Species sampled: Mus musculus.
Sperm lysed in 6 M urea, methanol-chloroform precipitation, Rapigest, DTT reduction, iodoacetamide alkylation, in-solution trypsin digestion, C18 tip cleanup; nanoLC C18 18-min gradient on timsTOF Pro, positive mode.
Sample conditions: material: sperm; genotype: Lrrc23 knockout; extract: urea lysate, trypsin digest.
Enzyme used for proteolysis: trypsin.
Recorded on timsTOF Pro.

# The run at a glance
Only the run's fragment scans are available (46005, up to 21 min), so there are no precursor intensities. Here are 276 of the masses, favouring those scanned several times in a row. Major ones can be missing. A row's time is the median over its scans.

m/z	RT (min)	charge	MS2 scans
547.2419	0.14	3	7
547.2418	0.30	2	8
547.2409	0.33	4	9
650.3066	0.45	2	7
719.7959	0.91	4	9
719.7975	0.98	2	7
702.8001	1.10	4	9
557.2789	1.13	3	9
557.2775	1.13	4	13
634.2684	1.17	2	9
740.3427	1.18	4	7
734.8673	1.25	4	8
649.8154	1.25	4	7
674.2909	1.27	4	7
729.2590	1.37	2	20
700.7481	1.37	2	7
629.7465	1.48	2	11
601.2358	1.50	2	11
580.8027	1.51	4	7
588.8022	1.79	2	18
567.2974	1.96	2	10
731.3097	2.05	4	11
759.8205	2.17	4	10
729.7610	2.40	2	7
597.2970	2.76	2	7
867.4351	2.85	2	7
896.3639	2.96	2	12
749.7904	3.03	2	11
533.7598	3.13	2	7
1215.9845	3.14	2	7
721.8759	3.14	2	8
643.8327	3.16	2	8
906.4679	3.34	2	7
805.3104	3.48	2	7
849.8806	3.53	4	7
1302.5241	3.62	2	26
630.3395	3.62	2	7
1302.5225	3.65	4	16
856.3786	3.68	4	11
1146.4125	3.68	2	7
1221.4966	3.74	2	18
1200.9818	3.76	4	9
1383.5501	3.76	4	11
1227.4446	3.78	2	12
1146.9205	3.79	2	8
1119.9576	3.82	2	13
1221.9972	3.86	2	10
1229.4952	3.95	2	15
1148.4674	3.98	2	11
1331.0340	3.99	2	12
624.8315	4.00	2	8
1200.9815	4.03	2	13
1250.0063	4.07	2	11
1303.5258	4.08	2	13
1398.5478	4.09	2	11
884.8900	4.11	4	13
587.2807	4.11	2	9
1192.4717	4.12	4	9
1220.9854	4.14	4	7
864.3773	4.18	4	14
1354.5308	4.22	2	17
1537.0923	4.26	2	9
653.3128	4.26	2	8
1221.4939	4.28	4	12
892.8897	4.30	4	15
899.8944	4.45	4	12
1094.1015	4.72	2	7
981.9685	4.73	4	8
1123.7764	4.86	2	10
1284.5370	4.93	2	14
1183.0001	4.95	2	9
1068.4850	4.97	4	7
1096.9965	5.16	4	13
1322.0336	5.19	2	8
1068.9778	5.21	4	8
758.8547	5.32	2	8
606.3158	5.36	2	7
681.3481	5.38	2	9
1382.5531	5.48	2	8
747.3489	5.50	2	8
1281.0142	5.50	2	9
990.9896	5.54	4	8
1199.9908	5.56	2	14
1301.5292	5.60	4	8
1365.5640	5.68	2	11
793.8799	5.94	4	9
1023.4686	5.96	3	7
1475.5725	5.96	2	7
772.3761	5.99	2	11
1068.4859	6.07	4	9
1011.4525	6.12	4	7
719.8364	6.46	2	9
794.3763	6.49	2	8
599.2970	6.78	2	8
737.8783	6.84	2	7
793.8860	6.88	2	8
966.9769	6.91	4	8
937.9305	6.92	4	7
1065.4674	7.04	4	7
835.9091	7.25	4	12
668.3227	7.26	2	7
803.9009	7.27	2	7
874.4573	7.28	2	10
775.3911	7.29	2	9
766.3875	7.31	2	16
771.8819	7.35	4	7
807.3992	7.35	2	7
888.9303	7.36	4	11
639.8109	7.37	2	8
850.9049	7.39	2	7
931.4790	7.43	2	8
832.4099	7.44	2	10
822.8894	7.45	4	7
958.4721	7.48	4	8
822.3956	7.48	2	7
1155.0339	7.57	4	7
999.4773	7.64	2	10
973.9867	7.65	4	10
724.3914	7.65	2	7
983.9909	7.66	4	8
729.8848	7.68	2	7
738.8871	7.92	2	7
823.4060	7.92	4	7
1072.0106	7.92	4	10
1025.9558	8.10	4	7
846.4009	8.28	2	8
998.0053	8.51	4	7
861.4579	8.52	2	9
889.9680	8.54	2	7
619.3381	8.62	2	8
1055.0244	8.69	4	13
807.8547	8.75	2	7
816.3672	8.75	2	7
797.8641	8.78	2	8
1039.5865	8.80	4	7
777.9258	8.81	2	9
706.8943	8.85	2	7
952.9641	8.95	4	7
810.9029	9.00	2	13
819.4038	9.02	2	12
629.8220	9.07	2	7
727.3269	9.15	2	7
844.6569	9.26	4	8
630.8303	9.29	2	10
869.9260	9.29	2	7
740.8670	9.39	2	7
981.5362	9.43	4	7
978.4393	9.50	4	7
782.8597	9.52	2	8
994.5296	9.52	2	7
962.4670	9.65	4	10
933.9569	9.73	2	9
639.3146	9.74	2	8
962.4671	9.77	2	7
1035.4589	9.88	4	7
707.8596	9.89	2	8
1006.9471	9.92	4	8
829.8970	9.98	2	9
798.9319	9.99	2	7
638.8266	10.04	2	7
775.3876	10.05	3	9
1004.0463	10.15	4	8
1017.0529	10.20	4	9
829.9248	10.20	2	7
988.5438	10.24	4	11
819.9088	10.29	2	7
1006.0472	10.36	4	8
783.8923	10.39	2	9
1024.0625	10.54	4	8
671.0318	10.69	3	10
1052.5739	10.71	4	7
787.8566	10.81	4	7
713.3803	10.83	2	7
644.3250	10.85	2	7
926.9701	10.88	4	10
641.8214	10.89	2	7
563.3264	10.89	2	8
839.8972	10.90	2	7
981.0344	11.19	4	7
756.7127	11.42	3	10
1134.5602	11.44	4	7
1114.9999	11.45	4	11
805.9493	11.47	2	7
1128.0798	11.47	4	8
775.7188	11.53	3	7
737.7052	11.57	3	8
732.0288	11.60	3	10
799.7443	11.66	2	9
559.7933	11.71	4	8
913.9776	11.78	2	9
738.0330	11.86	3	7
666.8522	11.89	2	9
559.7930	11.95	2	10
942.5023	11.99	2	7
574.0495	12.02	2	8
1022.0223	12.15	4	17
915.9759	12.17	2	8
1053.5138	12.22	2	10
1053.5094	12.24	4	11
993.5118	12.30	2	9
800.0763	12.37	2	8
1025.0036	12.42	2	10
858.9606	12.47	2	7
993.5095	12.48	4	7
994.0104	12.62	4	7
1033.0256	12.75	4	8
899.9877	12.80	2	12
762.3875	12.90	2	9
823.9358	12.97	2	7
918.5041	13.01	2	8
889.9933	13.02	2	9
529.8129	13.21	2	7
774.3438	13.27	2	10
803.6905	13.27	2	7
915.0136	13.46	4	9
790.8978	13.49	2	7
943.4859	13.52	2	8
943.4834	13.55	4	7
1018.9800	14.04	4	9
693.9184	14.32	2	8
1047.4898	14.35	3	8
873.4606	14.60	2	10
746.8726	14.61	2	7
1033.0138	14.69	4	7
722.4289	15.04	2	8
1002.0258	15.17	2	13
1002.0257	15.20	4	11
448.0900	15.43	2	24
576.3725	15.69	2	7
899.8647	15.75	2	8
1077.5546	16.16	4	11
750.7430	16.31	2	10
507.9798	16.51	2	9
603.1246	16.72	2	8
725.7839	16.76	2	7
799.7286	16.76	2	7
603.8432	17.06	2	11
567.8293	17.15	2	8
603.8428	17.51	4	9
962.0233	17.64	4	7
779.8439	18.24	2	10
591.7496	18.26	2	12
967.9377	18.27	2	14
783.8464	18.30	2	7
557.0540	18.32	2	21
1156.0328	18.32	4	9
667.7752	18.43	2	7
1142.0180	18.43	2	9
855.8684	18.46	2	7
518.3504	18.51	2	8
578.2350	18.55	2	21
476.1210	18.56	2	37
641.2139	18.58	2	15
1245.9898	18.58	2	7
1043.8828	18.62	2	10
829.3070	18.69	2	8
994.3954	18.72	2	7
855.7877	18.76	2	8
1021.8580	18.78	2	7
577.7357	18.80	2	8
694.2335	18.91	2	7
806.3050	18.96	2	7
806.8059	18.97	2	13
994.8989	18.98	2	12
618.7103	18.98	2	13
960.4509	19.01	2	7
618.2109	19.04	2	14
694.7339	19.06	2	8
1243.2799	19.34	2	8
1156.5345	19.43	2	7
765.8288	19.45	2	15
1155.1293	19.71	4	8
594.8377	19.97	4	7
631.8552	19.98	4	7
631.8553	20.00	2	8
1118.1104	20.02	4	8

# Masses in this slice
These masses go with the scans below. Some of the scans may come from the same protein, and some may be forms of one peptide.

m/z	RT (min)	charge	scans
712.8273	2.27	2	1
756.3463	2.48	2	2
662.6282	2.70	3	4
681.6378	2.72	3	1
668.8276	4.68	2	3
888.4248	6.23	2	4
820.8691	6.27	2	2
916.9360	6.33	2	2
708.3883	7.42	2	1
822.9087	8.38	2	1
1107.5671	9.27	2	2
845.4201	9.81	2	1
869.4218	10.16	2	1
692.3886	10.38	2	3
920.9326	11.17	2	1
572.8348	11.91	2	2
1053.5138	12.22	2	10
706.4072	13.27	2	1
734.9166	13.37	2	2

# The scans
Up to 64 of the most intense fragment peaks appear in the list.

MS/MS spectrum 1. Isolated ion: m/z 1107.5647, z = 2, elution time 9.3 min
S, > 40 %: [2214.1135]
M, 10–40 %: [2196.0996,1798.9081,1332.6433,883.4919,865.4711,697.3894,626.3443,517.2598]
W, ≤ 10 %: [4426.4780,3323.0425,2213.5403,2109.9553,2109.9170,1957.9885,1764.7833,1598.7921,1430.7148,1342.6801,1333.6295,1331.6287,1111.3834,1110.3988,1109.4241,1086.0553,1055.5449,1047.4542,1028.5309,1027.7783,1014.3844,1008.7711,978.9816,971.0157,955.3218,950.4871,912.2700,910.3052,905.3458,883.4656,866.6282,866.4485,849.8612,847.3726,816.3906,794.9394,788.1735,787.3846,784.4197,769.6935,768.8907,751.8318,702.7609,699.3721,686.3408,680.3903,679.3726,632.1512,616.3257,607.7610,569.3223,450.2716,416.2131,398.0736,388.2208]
Proposed sequence: (cam)-TVGTPIASVPGSTNTGTVPGSEK, probability 0.40; else something unlisted, probability 0.60
From: 26S proteasome non-ATPase regulatory subunit 1 (Psmd1, Q3TXS7), if the peptide is right
Fragment ions:
- p, 2214.1135
- b9-H2O, 865.4711
- y5, 517.2598
- y19, 1798.9081
- b6, 626.3443
- b9, 883.4919
- b7, 697.3894
- y14, 1331.6287
- b8, 784.4197
- y21++, 978.9816
- y15, 1430.7148
- b4, 416.2131
- y6, 616.3257
- b7-H2O, 679.3726
- y22++, 1028.5309
- a4, 388.2208
- b17, 1598.7921
- y7-H2O, 699.3721
- y20++, 950.4871

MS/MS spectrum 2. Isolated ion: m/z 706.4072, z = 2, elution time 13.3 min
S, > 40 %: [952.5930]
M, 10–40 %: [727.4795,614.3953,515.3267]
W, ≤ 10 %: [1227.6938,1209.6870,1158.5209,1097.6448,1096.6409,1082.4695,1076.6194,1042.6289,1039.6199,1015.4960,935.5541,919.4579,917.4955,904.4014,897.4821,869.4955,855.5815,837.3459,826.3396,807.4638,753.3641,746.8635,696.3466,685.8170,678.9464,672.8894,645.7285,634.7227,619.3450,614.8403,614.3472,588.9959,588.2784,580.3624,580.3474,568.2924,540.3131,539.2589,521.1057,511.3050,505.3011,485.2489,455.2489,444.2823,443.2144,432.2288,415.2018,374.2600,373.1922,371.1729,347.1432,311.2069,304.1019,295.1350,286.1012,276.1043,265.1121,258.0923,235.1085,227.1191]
Proposed sequence: ALMGSPQLVAAVVR, probability 0.99
From: Junction plakoglobin (Jup, Q02257)
Fragment ions:
- y9, 952.5930
- y7, 727.4795
- y6, 614.3953
- y5, 515.3267
- y10, 1039.6199
- y12, 1227.6938
- y11, 1096.6409
- b4, 373.1922
- y10-H2O++, 511.3050
- y12++, 614.3472
- y9-NH3, 935.5541
- y11-NH3++, 540.3131
- b6-H2O, 539.2589
- b9, 897.4821

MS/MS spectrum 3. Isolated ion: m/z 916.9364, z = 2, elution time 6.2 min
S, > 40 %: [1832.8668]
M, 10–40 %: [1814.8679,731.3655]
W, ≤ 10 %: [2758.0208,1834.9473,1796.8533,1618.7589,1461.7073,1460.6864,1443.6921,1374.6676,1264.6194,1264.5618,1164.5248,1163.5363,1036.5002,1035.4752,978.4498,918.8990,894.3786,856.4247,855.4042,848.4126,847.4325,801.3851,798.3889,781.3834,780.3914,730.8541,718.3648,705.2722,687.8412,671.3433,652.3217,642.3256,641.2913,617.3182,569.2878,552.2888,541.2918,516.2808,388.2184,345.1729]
Proposed sequence: not identified

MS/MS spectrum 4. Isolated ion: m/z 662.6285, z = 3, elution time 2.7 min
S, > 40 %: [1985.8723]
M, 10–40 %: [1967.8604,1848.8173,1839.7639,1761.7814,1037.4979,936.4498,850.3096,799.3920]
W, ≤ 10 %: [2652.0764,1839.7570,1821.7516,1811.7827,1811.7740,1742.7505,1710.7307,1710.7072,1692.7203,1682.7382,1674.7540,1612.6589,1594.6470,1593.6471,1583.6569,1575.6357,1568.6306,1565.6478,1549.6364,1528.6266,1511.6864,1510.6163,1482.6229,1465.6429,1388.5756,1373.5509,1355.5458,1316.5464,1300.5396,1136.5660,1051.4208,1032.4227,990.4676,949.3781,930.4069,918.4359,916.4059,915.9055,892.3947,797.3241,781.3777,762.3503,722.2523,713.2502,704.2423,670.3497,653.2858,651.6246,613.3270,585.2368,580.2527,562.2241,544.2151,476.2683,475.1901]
Proposed sequence: HSSYSC(cam)QVTHEGHTVEK, probability 0.99
From: Ig lambda-1 chain C region (P01843)
Fragment ions:
- p, 1985.8723
- y16, 1848.8173
- y9, 1037.4979
- y15, 1761.7814
- b7, 850.3096
- b16, 1839.7639
- y7, 799.3920
- y8, 936.4498
- b14-NH3, 1594.6470
- b13, 1510.6163
- y6, 670.3497
- a13, 1482.6229
- b15-H2O, 1692.7203
- b8, 949.3781
- b12, 1373.5509
- y16-NH3++, 916.4059
- b6, 722.2523
- b5-H2O, 544.2151
- b9-H2O, 1032.4227
- y16-H2O++, 915.9055
- b16-H2O, 1821.7516
- y8-H2O, 918.4359
- y14, 1674.7540
- b15, 1710.7307
- b4, 475.1901
- y10, 1136.5660
- b14-H2O, 1593.6471
- y13, 1511.6864
- b5, 562.2241
- b11, 1316.5464
- y5, 613.3270
- b6-H2O, 704.2423
- y7-H2O, 781.3777
- a16, 1811.7740
- a15, 1682.7382
- b12-H2O, 1355.5458
- y4, 476.2683
- b14-H2O++, 797.3241
- b10-H2O++, 585.2368

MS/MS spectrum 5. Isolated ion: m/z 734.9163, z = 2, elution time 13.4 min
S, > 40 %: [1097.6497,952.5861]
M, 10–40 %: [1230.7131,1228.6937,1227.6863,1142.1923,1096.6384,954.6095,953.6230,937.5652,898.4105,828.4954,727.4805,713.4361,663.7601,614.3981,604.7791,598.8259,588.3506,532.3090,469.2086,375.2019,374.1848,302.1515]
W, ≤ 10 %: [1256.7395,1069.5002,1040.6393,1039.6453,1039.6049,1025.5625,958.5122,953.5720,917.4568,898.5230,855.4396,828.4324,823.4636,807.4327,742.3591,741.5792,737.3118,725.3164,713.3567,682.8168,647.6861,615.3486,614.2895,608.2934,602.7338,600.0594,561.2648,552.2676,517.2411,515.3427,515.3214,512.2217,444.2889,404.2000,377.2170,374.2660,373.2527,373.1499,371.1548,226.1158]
Compared with scan 2, this peptide measures about 57.02 Da heavier. Recurring here: scan 2's y5, y6, y7, y9, y11 and y12.
Proposed sequence: (cam)-ALMGSPQLVAAVVR, probability 0.70; else something unlisted, probability 0.30
From: Junction plakoglobin (Jup, Q02257), if the peptide is right
Fragment ions:
- y9, 952.5861
- y11, 1096.6384
- y12, 1227.6863
- y7, 727.4805
- y6, 614.3981
- internal LMG, 302.1515
- y3, 373.2527
- y5, 515.3214
- b8, 855.4396
- internal MGSP, 373.1499
- b6, 614.2895
- b7, 742.3591
- b5, 517.2411
- b7-NH3, 725.3164
- y4, 444.2889
- y10, 1039.6453
- b10, 1025.5625

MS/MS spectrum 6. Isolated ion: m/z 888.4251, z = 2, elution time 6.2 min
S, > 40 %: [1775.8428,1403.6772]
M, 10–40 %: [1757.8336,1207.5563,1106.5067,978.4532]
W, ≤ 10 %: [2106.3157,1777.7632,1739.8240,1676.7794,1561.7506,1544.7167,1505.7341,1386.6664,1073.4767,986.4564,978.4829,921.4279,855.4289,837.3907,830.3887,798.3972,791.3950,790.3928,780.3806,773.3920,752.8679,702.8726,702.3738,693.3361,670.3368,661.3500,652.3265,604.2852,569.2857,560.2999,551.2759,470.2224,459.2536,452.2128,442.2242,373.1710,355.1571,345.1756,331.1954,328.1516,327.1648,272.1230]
Proposed sequence: VDGTPVTQGMETTQPSK, probability 0.99
From: Ig lambda-1 chain C region (P01843)
Fragment ions:
- p, 1775.8428
- y13, 1403.6772
- y9, 978.4532
- y11, 1207.5563
- y10, 1106.5067
- y3, 331.1954
- y15, 1561.7506
- b8, 798.3972
- b4, 373.1710
- b6, 569.2857
- y6, 661.3500
- y13-NH3, 1386.6664
- a4, 345.1756
- y16, 1676.7794
- b7-H2O, 652.3265
- b4-H2O, 355.1571
- y8, 921.4279
- b7, 670.3368
- y11++, 604.2852
- b6-H2O, 551.2759
- y7, 790.3928
- y14++, 752.8679
- b8-H2O, 780.3806
- y5, 560.2999
- internal TQP, 327.1648
- b5, 470.2224
- b10, 986.4564
- y4, 459.2536
- y15-NH3, 1544.7167
- y13-H2O++, 693.3361
- b5-H2O, 452.2128
- b9, 855.4289
- b3, 272.1230
- y16-NH3++, 830.3887
- y4-NH3, 442.2242

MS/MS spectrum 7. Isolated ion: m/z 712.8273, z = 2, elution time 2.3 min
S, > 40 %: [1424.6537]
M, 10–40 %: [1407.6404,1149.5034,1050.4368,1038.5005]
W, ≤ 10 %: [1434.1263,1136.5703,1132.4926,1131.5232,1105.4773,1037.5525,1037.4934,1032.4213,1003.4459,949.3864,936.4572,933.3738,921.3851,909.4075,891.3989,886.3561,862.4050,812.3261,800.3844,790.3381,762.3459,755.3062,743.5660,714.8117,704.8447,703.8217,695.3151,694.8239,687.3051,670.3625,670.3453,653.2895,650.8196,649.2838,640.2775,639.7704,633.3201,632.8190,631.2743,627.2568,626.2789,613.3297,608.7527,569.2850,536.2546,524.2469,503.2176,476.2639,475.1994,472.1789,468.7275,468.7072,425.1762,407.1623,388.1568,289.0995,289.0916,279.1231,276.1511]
Compared with scan 4, this peptide measures about 561.22 Da lighter. Recurring here: scan 4's y4, y5, y6, y8, y9 and y10. Shifted by that mass: scan 4's b8 to 388.1568 (b3 here), b11 to 755.3062 (b6 here), b12 to 812.3261 (b7 here), b13 to 949.3864 (b8 here), b15 to 1149.5034 (b10 here).
Proposed sequence: C(cam)QVTHEGHTVEK, probability 0.99
From: Ig lambda-1 chain C region (P01843)
Fragment ions:
- p, 1424.6537
- b10, 1149.5034
- b9, 1050.4368
- y8, 936.4572
- y10, 1136.5703
- b9-H2O, 1032.4213
- y9, 1037.4934
- b7, 812.3261
- b3, 388.1568
- p-H2O++, 703.8217
- y6, 670.3453
- b10-NH3, 1132.4926
- b8, 949.3864
- y4, 476.2639
- b11-NH3++, 631.2743
- y11++ isotope, 633.3201
- b5, 626.2789
- y5, 613.3297
- b6, 755.3062
- b11++, 639.7704
- y11++, 632.8190
- b8++, 475.1994
- internal THEG, 425.1762
- b4-NH3, 472.1789
- y8++, 468.7275
- b2, 289.0995
- y2, 276.1511

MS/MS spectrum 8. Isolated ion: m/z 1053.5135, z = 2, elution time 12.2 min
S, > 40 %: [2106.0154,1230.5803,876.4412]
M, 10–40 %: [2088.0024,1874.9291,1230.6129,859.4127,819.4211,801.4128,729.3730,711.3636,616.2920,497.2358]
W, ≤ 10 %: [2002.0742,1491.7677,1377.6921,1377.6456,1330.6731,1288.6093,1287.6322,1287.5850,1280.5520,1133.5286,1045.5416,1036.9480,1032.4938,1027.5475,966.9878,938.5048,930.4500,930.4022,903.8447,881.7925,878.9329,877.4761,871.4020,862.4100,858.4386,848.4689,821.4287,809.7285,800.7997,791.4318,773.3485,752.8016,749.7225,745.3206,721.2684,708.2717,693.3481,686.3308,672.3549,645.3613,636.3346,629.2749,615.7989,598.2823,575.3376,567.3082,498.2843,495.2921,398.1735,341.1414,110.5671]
Proposed sequence: (cam)-SSPSVTLFPPSSEELETNK, probability 0.40; else something unlisted, probability 0.60
From: Ig lambda-1 chain C region (P01843), if the peptide is right
Fragment ions:
- p, 2106.0154
- y11, 1230.5803
- b8, 876.4412
- b7-H2O, 711.3636
- y17, 1874.9291
- b7, 729.3730
- b5-H2O, 497.2358
- b6, 616.2920
- y12, 1377.6456
- internal PSVTLF, 645.3613
- y7, 862.4100
- b8-H2O, 858.4386
- y10, 1133.5286
- b6-H2O, 598.2823
- y11++, 615.7989

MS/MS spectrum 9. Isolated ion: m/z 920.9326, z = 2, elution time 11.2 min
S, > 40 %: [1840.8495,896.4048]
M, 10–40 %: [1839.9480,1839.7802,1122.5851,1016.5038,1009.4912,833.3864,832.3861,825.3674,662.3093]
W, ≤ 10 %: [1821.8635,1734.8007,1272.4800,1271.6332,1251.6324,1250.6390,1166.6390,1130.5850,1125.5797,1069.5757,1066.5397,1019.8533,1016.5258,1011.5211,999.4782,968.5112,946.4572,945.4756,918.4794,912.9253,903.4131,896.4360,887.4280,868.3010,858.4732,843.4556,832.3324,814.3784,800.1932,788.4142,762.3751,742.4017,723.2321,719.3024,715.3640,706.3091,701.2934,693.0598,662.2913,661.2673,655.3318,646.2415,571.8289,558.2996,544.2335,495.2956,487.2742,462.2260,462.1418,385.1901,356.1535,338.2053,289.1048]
Proposed sequence: TTDC(cam)LQLLAYGNQESK, probability 0.85; else TTDC(cam)LQILAYGNQESK, probability 0.05
From: Junction plakoglobin (Jup, Q02257) (or a close relative)
Fragment ions (top candidate):
- y8, 896.4048
- y7, 825.3674
- y6, 662.3093
- y9, 1009.4912
- b9, 1016.5038
- y10, 1122.5851
- b7, 832.3861
- b6, 719.3024
- y11 isotope, 1251.6324
- b7-H2O, 814.3784
- y11, 1250.6390
- b9-NH3, 999.4782
- b8, 945.4756
- b6-H2O, 701.2934
- y13++, 762.3751

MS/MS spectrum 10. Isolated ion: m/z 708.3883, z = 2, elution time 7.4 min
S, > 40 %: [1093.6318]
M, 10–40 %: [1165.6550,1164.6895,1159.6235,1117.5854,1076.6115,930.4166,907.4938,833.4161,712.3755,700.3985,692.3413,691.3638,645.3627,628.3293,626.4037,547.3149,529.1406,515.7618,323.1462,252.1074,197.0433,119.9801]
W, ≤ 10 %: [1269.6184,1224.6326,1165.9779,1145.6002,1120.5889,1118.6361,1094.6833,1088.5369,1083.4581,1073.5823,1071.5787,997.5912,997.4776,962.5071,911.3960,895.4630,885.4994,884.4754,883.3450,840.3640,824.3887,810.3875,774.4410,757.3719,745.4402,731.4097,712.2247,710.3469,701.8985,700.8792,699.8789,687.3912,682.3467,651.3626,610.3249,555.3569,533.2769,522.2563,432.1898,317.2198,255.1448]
Proposed sequence: NHAPLQEAAVIPR, probability 0.99
From: Junction plakoglobin (Jup, Q02257)
Fragment ions:
- y10, 1093.6318
- y11, 1164.6895
- y10-NH3, 1076.6115
- y6, 626.4037
- y10++, 547.3149
- b3, 323.1462
- b2, 252.1074
- b5, 533.2769
- y2-NH3, 255.1448
- y12++, 651.3626
- b12-NH3, 1224.6326
- y5, 555.3569
- p-NH3++, 699.8789

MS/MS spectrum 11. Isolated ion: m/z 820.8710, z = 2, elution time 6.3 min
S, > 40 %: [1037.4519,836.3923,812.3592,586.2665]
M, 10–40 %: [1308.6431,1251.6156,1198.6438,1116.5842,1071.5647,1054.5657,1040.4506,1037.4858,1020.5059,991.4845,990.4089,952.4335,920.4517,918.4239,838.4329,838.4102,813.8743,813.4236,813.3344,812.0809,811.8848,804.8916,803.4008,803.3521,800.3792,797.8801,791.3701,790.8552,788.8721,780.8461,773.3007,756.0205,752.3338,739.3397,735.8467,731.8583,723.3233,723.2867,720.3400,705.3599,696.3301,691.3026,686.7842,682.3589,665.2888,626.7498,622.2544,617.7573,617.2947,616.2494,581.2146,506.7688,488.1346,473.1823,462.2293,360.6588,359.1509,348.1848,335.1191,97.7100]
Proposed sequence: C(cam)ATGTLSNLTC(cam)NNSK, probability 0.99
From: Junction plakoglobin (Jup, Q02257)
Fragment ions:
- p-NH3++, 812.3592
- b6-H2O, 586.2665
- y7, 836.3923
- y9, 1037.4519
- y4, 462.2293
- y6, 723.3233
- b7, 691.3026
- y3, 348.1848
- y11, 1251.6156
- y5, 622.2544
- y11-H2O++, 617.2947
- y12, 1308.6431
- y13-H2O++, 696.3301
- b5-H2O, 473.1823
- y14-H2O++, 731.8583
- b9, 918.4239

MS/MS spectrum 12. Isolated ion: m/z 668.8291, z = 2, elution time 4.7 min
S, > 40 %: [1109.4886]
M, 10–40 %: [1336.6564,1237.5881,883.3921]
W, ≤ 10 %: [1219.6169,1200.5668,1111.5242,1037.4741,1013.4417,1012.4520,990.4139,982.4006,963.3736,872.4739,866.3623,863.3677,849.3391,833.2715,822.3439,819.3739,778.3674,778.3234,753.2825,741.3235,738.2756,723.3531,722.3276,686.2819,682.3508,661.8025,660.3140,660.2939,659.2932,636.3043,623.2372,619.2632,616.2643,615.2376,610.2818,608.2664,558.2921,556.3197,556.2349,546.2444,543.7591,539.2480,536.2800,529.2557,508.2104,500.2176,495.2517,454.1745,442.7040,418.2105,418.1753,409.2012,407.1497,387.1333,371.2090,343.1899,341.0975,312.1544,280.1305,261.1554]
Proposed sequence: VKPEC(cam)LDAYNK, probability 0.99
From: Protein NipSnap homolog 2 (Nipsnap2, O55126)
Fragment ions:
- y9, 1109.4886
- p, 1336.6564
- y10, 1237.5881
- y7, 883.3921
- internal PEC(cam)LDA, 686.2819
- y6, 723.3531
- y5, 610.2818
- y4, 495.2517
- y7-NH3, 866.3623
- y8, 1012.4520
- y2, 261.1554
- y9-H2O++, 546.2444
- internal PEC(cam), 387.1333
- internal PEC(cam)L, 500.2176
- p-NH3++, 660.3140

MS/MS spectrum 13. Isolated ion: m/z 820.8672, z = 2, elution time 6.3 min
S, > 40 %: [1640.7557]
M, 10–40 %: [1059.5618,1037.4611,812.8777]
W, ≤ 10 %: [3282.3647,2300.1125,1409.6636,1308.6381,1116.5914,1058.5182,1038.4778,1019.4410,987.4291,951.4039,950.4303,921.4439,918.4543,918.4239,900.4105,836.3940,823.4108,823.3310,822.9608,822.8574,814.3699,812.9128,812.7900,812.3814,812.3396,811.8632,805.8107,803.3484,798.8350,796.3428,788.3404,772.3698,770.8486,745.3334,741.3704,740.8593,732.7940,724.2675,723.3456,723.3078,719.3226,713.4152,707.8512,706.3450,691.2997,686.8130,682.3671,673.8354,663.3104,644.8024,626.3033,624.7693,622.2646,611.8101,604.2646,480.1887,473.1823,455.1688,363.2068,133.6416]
The same precursor as scan 11 and at about the same time. Shared peaks include scan 11's b7, b9, y5, y6, y7, y9 and y12.
Proposed sequence: C(cam)ATGTLSNLTC(cam)NNSK, probability 0.99
From: Junction plakoglobin (Jup, Q02257)
Fragment ions:
- y9, 1037.4611
- p-H2O++, 811.8632
- y6, 723.3078
- y5, 622.2646
- y7, 836.3940
- b6, 604.2646
- y8, 950.4303
- y12, 1308.6381
- b9-H2O, 900.4105
- y9-H2O, 1019.4410
- b9, 918.4239
- a7, 663.3104
- b7, 691.2997
- b5-H2O, 473.1823
- y11++, 626.3033
- y13, 1409.6636
- y14++, 740.8593

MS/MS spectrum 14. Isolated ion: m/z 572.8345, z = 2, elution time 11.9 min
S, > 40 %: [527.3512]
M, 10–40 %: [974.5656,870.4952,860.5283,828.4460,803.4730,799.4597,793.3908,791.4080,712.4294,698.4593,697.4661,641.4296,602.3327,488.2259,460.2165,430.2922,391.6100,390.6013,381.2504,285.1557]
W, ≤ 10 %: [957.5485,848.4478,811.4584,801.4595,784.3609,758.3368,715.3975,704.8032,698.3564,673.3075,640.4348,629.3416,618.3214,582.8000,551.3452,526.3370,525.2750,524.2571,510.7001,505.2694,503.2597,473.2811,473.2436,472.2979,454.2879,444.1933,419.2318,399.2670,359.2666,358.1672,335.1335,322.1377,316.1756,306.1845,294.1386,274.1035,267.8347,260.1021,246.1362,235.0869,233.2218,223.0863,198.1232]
Proposed sequence: (cam)-LNYGIPAIVK, probability 0.80; else something unlisted, probability 0.20
From: Junction plakoglobin (Jup, Q02257), if the peptide is right
Fragment ions:
- y5, 527.3512
- y9, 974.5656
- y8, 860.5283
- internal PAIV, 381.2504
- y7, 697.4661
- b2, 285.1557
- y3, 359.2666
- y6, 640.4348
- y9-NH3, 957.5485
- b5, 618.3214
- b6-NH3, 698.3564
- internal NYG, 335.1335

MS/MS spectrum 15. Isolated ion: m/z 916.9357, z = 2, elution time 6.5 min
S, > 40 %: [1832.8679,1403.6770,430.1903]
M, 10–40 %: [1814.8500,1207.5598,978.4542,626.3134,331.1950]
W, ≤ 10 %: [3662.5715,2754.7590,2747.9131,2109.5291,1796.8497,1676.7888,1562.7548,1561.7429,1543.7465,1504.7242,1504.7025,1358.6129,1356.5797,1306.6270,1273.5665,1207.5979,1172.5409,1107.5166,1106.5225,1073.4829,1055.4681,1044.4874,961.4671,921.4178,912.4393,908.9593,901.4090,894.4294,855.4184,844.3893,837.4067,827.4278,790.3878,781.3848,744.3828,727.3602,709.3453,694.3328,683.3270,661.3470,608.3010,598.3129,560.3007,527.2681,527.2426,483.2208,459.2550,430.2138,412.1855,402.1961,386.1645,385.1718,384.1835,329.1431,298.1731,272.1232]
Relative to scan 6, the neutral mass is about 57.02 Da heavier. The peaks in common include that scan's y7, y8, y9, y10, y11, y13, y15 and y16. Shifted by that mass: that scan's b3 to 329.1431, b4 to 430.1903, b5 to 527.2426, b6 to 626.3134, b7 to 727.3602.
Proposed sequence: (cam)-VDGTPVTQGMETTQPSK, probability 0.90
From: Ig lambda-1 chain C region (P01843)
Fragment ions:
- y13, 1403.6770
- p, 1832.8679
- b4, 430.1903
- y9, 978.4542
- y11, 1207.5598
- y3, 331.1950
- b6, 626.3134
- b8-H2O, 837.4067
- y7, 790.3878
- b3, 329.1431
- y14, 1504.7242
- a4, 402.1961
- b8, 855.4184
- b7, 727.3602
- b7-H2O, 709.3453
- y6, 661.3470
- y10 isotope, 1107.5166
- y16, 1676.7888
- y15++, 781.3848
- y10, 1106.5225
- b9, 912.4393
- y5, 560.3007
- b6-H2O, 608.3010
- b2, 272.1232
- a6, 598.3129
- y15-H2O, 1543.7465
- internal TPV, 298.1731
- b9-H2O, 894.4294
- y12, 1306.6270
- y4, 459.2550
- b4-H2O, 412.1855
- b5, 527.2426
- b12, 1273.5665
- y8, 921.4178
- a8, 827.4278
- y15, 1561.7429

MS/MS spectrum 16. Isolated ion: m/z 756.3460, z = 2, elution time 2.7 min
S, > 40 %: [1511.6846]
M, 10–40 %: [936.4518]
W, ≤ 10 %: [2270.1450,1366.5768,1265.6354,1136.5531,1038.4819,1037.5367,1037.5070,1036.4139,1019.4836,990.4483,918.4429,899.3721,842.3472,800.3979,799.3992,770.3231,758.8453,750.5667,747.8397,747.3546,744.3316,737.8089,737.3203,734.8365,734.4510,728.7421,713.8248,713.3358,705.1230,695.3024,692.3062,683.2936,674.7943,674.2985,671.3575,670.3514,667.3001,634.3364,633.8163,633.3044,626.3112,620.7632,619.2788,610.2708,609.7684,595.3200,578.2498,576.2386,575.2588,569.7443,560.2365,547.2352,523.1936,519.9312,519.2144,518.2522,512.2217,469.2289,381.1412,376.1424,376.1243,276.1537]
Compared with scan 7, this peptide measures about 87.04 Da heavier. Recurring here: that scan's y2, y6, y8, y9 and y10. Moved by the same mass, divided by the ion's charge: scan 7's b6 to 842.3472 (b7 here), b7 to 899.3721 (b8 here), b8 to 1036.4139 (b9 here), b11++ to 683.2936 (b12++ here).
Proposed sequence: SC(cam)QVTHEGHTVEK, probability 0.99
From: Ig lambda-1 chain C region (P01843)
Fragment ions:
- p, 1511.6846
- y8, 936.4518
- p-H2O++, 747.3546
- y9, 1037.5070
- y10, 1136.5531
- b12++, 683.2936
- b3, 376.1243
- y6, 670.3514
- p-NH3++, 747.8397
- y7, 799.3992
- b10-H2O++, 560.2365
- b11-NH3++, 610.2708
- b12-NH3++, 674.7943
- y2, 276.1537
- b5, 576.2386
- b7, 842.3472
- b12-H2O++, 674.2985
- y8-H2O, 918.4429
- y9-H2O, 1019.4836
- b9, 1036.4139
- b8, 899.3721
- b11-H2O++, 609.7684
- y5-H2O, 595.3200
- b6-H2O, 695.3024

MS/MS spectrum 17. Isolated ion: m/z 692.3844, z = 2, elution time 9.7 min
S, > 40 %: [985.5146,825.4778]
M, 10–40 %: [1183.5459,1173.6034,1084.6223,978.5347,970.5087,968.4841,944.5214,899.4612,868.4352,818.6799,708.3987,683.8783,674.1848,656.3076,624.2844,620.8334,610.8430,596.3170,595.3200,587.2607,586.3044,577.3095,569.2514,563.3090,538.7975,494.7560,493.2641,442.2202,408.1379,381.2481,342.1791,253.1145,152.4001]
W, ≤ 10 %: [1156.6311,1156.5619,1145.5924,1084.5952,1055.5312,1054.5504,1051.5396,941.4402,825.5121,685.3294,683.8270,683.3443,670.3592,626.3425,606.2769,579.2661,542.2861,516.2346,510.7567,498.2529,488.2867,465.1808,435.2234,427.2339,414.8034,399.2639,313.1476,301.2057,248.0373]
Proposed sequence: VLSVC(cam)PSNKPAIV, probability 0.99
From: Junction plakoglobin (Jup, Q02257)
Fragment ions:
- y8, 825.4778
- b9, 985.5146
- y11++, 586.3044
- b11++, 577.3095
- p-NH3++, 683.8783
- b9-NH3, 968.4841
- b4-H2O, 381.2481
- internal PSNKPA, 595.3200
- b9++, 493.2641
- b4, 399.2639
- y10, 1084.5952
- internal PSNK, 427.2339

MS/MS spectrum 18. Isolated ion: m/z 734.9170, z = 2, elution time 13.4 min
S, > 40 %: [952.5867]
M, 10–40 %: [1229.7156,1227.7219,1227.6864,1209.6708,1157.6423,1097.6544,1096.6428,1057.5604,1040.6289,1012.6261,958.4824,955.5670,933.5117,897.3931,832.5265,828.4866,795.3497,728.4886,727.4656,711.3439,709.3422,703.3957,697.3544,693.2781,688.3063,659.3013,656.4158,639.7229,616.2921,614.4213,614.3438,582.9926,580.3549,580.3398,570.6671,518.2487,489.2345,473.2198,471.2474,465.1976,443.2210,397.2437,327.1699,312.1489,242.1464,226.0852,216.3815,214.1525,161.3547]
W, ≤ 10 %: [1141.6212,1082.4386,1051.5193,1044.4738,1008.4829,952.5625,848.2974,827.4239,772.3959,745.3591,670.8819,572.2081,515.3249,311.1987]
Proposed sequence: (cam)-ALMGSPQLVAAVVR, probability 0.30; else something unlisted, probability 0.70
From: Junction plakoglobin (Jup, Q02257), if the peptide is right
Fragment ions:
- y9, 952.5867
- y12, 1227.6864
- y7, 727.4656
- b2, 242.1464
- internal PQLVAA, 580.3398
- y12++, 614.3438
- y11, 1096.6428
- a2, 214.1525
- y12-H2O, 1209.6708
- y13++, 670.8819
- y5, 515.3249

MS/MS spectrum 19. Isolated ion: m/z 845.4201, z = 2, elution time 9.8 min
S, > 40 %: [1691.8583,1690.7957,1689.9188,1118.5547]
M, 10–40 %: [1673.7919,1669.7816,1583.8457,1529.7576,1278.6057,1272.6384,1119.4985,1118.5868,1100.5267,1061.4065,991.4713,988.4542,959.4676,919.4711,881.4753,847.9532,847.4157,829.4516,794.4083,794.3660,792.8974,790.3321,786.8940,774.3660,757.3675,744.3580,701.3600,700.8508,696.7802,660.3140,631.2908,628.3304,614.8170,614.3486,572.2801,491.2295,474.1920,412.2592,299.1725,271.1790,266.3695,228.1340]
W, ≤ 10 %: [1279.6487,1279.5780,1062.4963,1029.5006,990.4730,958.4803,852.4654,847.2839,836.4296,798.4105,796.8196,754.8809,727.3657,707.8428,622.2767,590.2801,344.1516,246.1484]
Proposed sequence: NLALC(cam)PANHAPLQEAA, probability 0.99
From: Junction plakoglobin (Jup, Q02257)
Fragment ions:
- y11, 1118.5547
- y12, 1278.6057
- y6, 628.3304
- b14, 1529.7576
- b9, 991.4713
- b3, 299.1725
- y12-NH3++, 631.2908
- b5, 572.2801
- b13++, 700.8508
- b2, 228.1340
- a3, 271.1790
- b12, 1272.6384
- b4, 412.2592
- y11-H2O, 1100.5267
- b10, 1062.4963
- y8, 836.4296

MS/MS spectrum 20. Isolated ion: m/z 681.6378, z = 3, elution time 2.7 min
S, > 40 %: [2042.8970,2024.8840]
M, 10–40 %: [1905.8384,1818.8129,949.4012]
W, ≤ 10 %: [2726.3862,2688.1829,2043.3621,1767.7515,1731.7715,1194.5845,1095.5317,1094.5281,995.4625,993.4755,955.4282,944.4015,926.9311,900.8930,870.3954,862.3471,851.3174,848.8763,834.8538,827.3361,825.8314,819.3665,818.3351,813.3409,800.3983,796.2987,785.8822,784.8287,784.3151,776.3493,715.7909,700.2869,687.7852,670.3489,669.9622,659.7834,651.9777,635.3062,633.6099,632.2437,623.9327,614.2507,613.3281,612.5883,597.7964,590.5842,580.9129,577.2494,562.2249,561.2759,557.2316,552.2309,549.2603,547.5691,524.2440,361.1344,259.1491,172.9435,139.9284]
Relative to scan 4, this peptide measures about 57.03 Da heavier. The peaks in common include that scan's b5, y5 and y6. Shifted by that mass: that scan's b15 to 1767.7515, y8 to 993.4755, y9 to 1094.5281, y14 to 1731.7715, y15 to 1818.8129.
Proposed sequence: HSSYSC(cam)QVTH(cam)EGHTVEK, probability 0.50; else HSSYSC(cam)QVTHE(cam)GHTVEK, probability 0.25; else something unlisted, probability 0.25
From: Ig lambda-1 chain C region (P01843), if the peptide is right
Fragment ions (top candidate):
- p, 2042.8970
- y15, 1818.8129
- y16, 1905.8384
- b8, 949.4012
- y6, 670.3489
- b15, 1767.7515
- y14, 1731.7715
- b5, 562.2249
- y8, 993.4755
- y16-H2O++, 944.4015
- internal VTH(cam)E, 524.2440
- y13-NH3++, 776.3493
- b10-NH3++, 614.2507
- b13++, 784.3151
- b14++, 834.8538
- b12++, 715.7909
- y15-H2O++, 900.8930
- y5, 613.3281
- b14-H2O++, 825.8314
- y9, 1094.5281

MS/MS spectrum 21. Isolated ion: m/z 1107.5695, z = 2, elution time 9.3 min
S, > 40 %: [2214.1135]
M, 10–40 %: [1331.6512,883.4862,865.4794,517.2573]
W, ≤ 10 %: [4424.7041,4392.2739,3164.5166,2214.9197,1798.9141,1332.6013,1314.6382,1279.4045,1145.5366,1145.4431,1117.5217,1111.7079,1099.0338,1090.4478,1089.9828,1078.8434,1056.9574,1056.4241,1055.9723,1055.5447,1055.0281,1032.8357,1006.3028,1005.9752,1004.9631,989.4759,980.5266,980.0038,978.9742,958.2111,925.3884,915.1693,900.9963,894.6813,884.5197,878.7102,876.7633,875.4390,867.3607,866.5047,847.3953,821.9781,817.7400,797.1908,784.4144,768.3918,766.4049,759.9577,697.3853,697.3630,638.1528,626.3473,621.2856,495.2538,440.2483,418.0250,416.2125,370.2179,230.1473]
Proposed sequence: (cam)-TVGTPIASVPGSTNTGTVPGSEK, probability 0.40; else something unlisted, probability 0.60
From: 26S proteasome non-ATPase regulatory subunit 1 (Psmd1, Q3TXS7), if the peptide is right
Fragment ions:
- p, 2214.1135
- b9-H2O, 865.4794
- y5, 517.2573
- b9, 883.4862
- y14, 1331.6512
- b6, 626.3473
- b4, 416.2125
- y19, 1798.9141
- b8, 784.4144
- y9, 875.4390
- b7, 697.3853
- b8-H2O, 766.4049
- p-NH3++, 1099.0338
- b10, 980.5266
- y21++, 978.9742
- y10, 989.4759
- a2, 230.1473
- b5-H2O, 495.2538

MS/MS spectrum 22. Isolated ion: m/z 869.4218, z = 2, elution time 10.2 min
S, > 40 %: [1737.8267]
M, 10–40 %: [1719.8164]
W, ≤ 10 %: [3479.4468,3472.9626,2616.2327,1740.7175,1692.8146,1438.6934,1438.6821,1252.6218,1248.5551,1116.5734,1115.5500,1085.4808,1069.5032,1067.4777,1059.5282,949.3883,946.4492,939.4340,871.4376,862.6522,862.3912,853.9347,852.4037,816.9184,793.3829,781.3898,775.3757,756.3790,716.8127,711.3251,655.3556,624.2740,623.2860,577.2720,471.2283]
Proposed sequence: (cam)-ELGEHGLYEYTELK, probability 0.25; else E(cam)LGEHGLYEYTELK, probability 0.05; else something unlisted, probability 0.70
From: Aldehyde dehydrogenase 1A1 (Aldh1a1, P24549) (or a close relative), if the peptide is right
Fragment ions (top candidate):
- p, 1737.8267
- y9, 1115.5500
- b7, 793.3829
- y12, 1438.6821
- y10, 1252.6218
- b7-H2O, 775.3757
- y12-NH3++, 711.3251
- b9, 1085.4808
- b9-H2O, 1067.4777
- b5, 623.2860
- b10, 1248.5551

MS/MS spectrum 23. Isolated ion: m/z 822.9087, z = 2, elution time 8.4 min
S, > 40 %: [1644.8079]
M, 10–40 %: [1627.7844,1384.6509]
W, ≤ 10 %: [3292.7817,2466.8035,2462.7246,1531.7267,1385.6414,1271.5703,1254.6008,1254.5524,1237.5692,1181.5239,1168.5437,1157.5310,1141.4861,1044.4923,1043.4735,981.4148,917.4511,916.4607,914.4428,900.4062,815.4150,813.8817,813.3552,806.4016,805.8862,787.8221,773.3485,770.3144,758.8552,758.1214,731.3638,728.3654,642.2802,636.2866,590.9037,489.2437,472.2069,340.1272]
Proposed sequence: IFINNEWHNSVSGK, probability 0.99
From: Aldehyde dehydrogenase 1A1 (Aldh1a1, P24549)
Fragment ions:
- p, 1644.8079
- y12, 1384.6509
- y11, 1271.5703
- y13, 1531.7267
- y7, 728.3654
- y10, 1157.5310
- y8, 914.4428
- y11++, 636.2866
- y9, 1043.4735
- b6, 731.3638
- y11-NH3, 1254.5524
- b9, 1168.5437
- internal FINN, 489.2437
- b7, 917.4511
- b7-NH3, 900.4062
- b10-H2O, 1237.5692

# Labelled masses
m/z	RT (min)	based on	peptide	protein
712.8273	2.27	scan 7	C(cam)QVTHEGHTVEK	Ig lambda-1 chain C region (P01843)
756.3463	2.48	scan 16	SC(cam)QVTHEGHTVEK	Ig lambda-1 chain C region (P01843)
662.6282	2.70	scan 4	HSSYSC(cam)QVTHEGHTVEK	Ig lambda-1 chain C region (P01843)
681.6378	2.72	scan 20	HSSYSC(cam)QVTH(cam)EGHTVEK (uncertain)	Ig lambda-1 chain C region (P01843), if the peptide is right
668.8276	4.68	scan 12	VKPEC(cam)LDAYNK	Nipsnap2
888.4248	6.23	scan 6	VDGTPVTQGMETTQPSK	Ig lambda-1 chain C region (P01843)
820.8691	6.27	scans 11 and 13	C(cam)ATGTLSNLTC(cam)NNSK	Jup
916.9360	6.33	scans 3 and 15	(cam)-VDGTPVTQGMETTQPSK	Ig lambda-1 chain C region (P01843)
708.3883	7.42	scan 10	NHAPLQEAAVIPR	Jup
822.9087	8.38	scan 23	IFINNEWHNSVSGK	Aldh1a1
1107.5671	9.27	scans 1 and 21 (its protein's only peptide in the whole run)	(cam)-TVGTPIASVPGSTNTGTVPGSEK (only a guess)	Psmd1, if the peptide is right (rests on one peptide)
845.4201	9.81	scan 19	NLALC(cam)PANHAPLQEAA	Jup
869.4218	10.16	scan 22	(cam)-ELGEHGLYEYTELK (only a guess)	Aldh1a1 (or a close relative), if the peptide is right
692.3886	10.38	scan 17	VLSVC(cam)PSNKPAIV	Jup
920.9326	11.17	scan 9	TTDC(cam)LQLLAYGNQESK	Jup (or a close relative)
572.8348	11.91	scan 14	(cam)-LNYGIPAIVK (uncertain)	Jup, if the peptide is right
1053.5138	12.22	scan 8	(cam)-SSPSVTLFPPSSEELETNK (only a guess)	Ig lambda-1 chain C region (P01843), if the peptide is right
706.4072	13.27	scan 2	ALMGSPQLVAAVVR	Jup
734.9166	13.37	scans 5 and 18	(cam)-ALMGSPQLVAAVVR (uncertain)	Jup, if the peptide is right

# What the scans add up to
- Scans 2, 9, 10, 11, 13, 17 and 19: 6 peptides of Junction plakoglobin (Jup, Q02257). These scans cover residues 178-191, 288-303, 337-349, 410-424 and 507-526 of its 745 residues. 1 of the peptides could also come from a close relative. Scans 5, 14 and 18 may belong here too.
- Scans 4, 6, 7, 15 and 16: 4 peptides of Ig lambda-1 chain C region (P01843). These scans cover residues 43-59 and 81-97 of its 105 residues. Scans 8 and 20 may belong here too.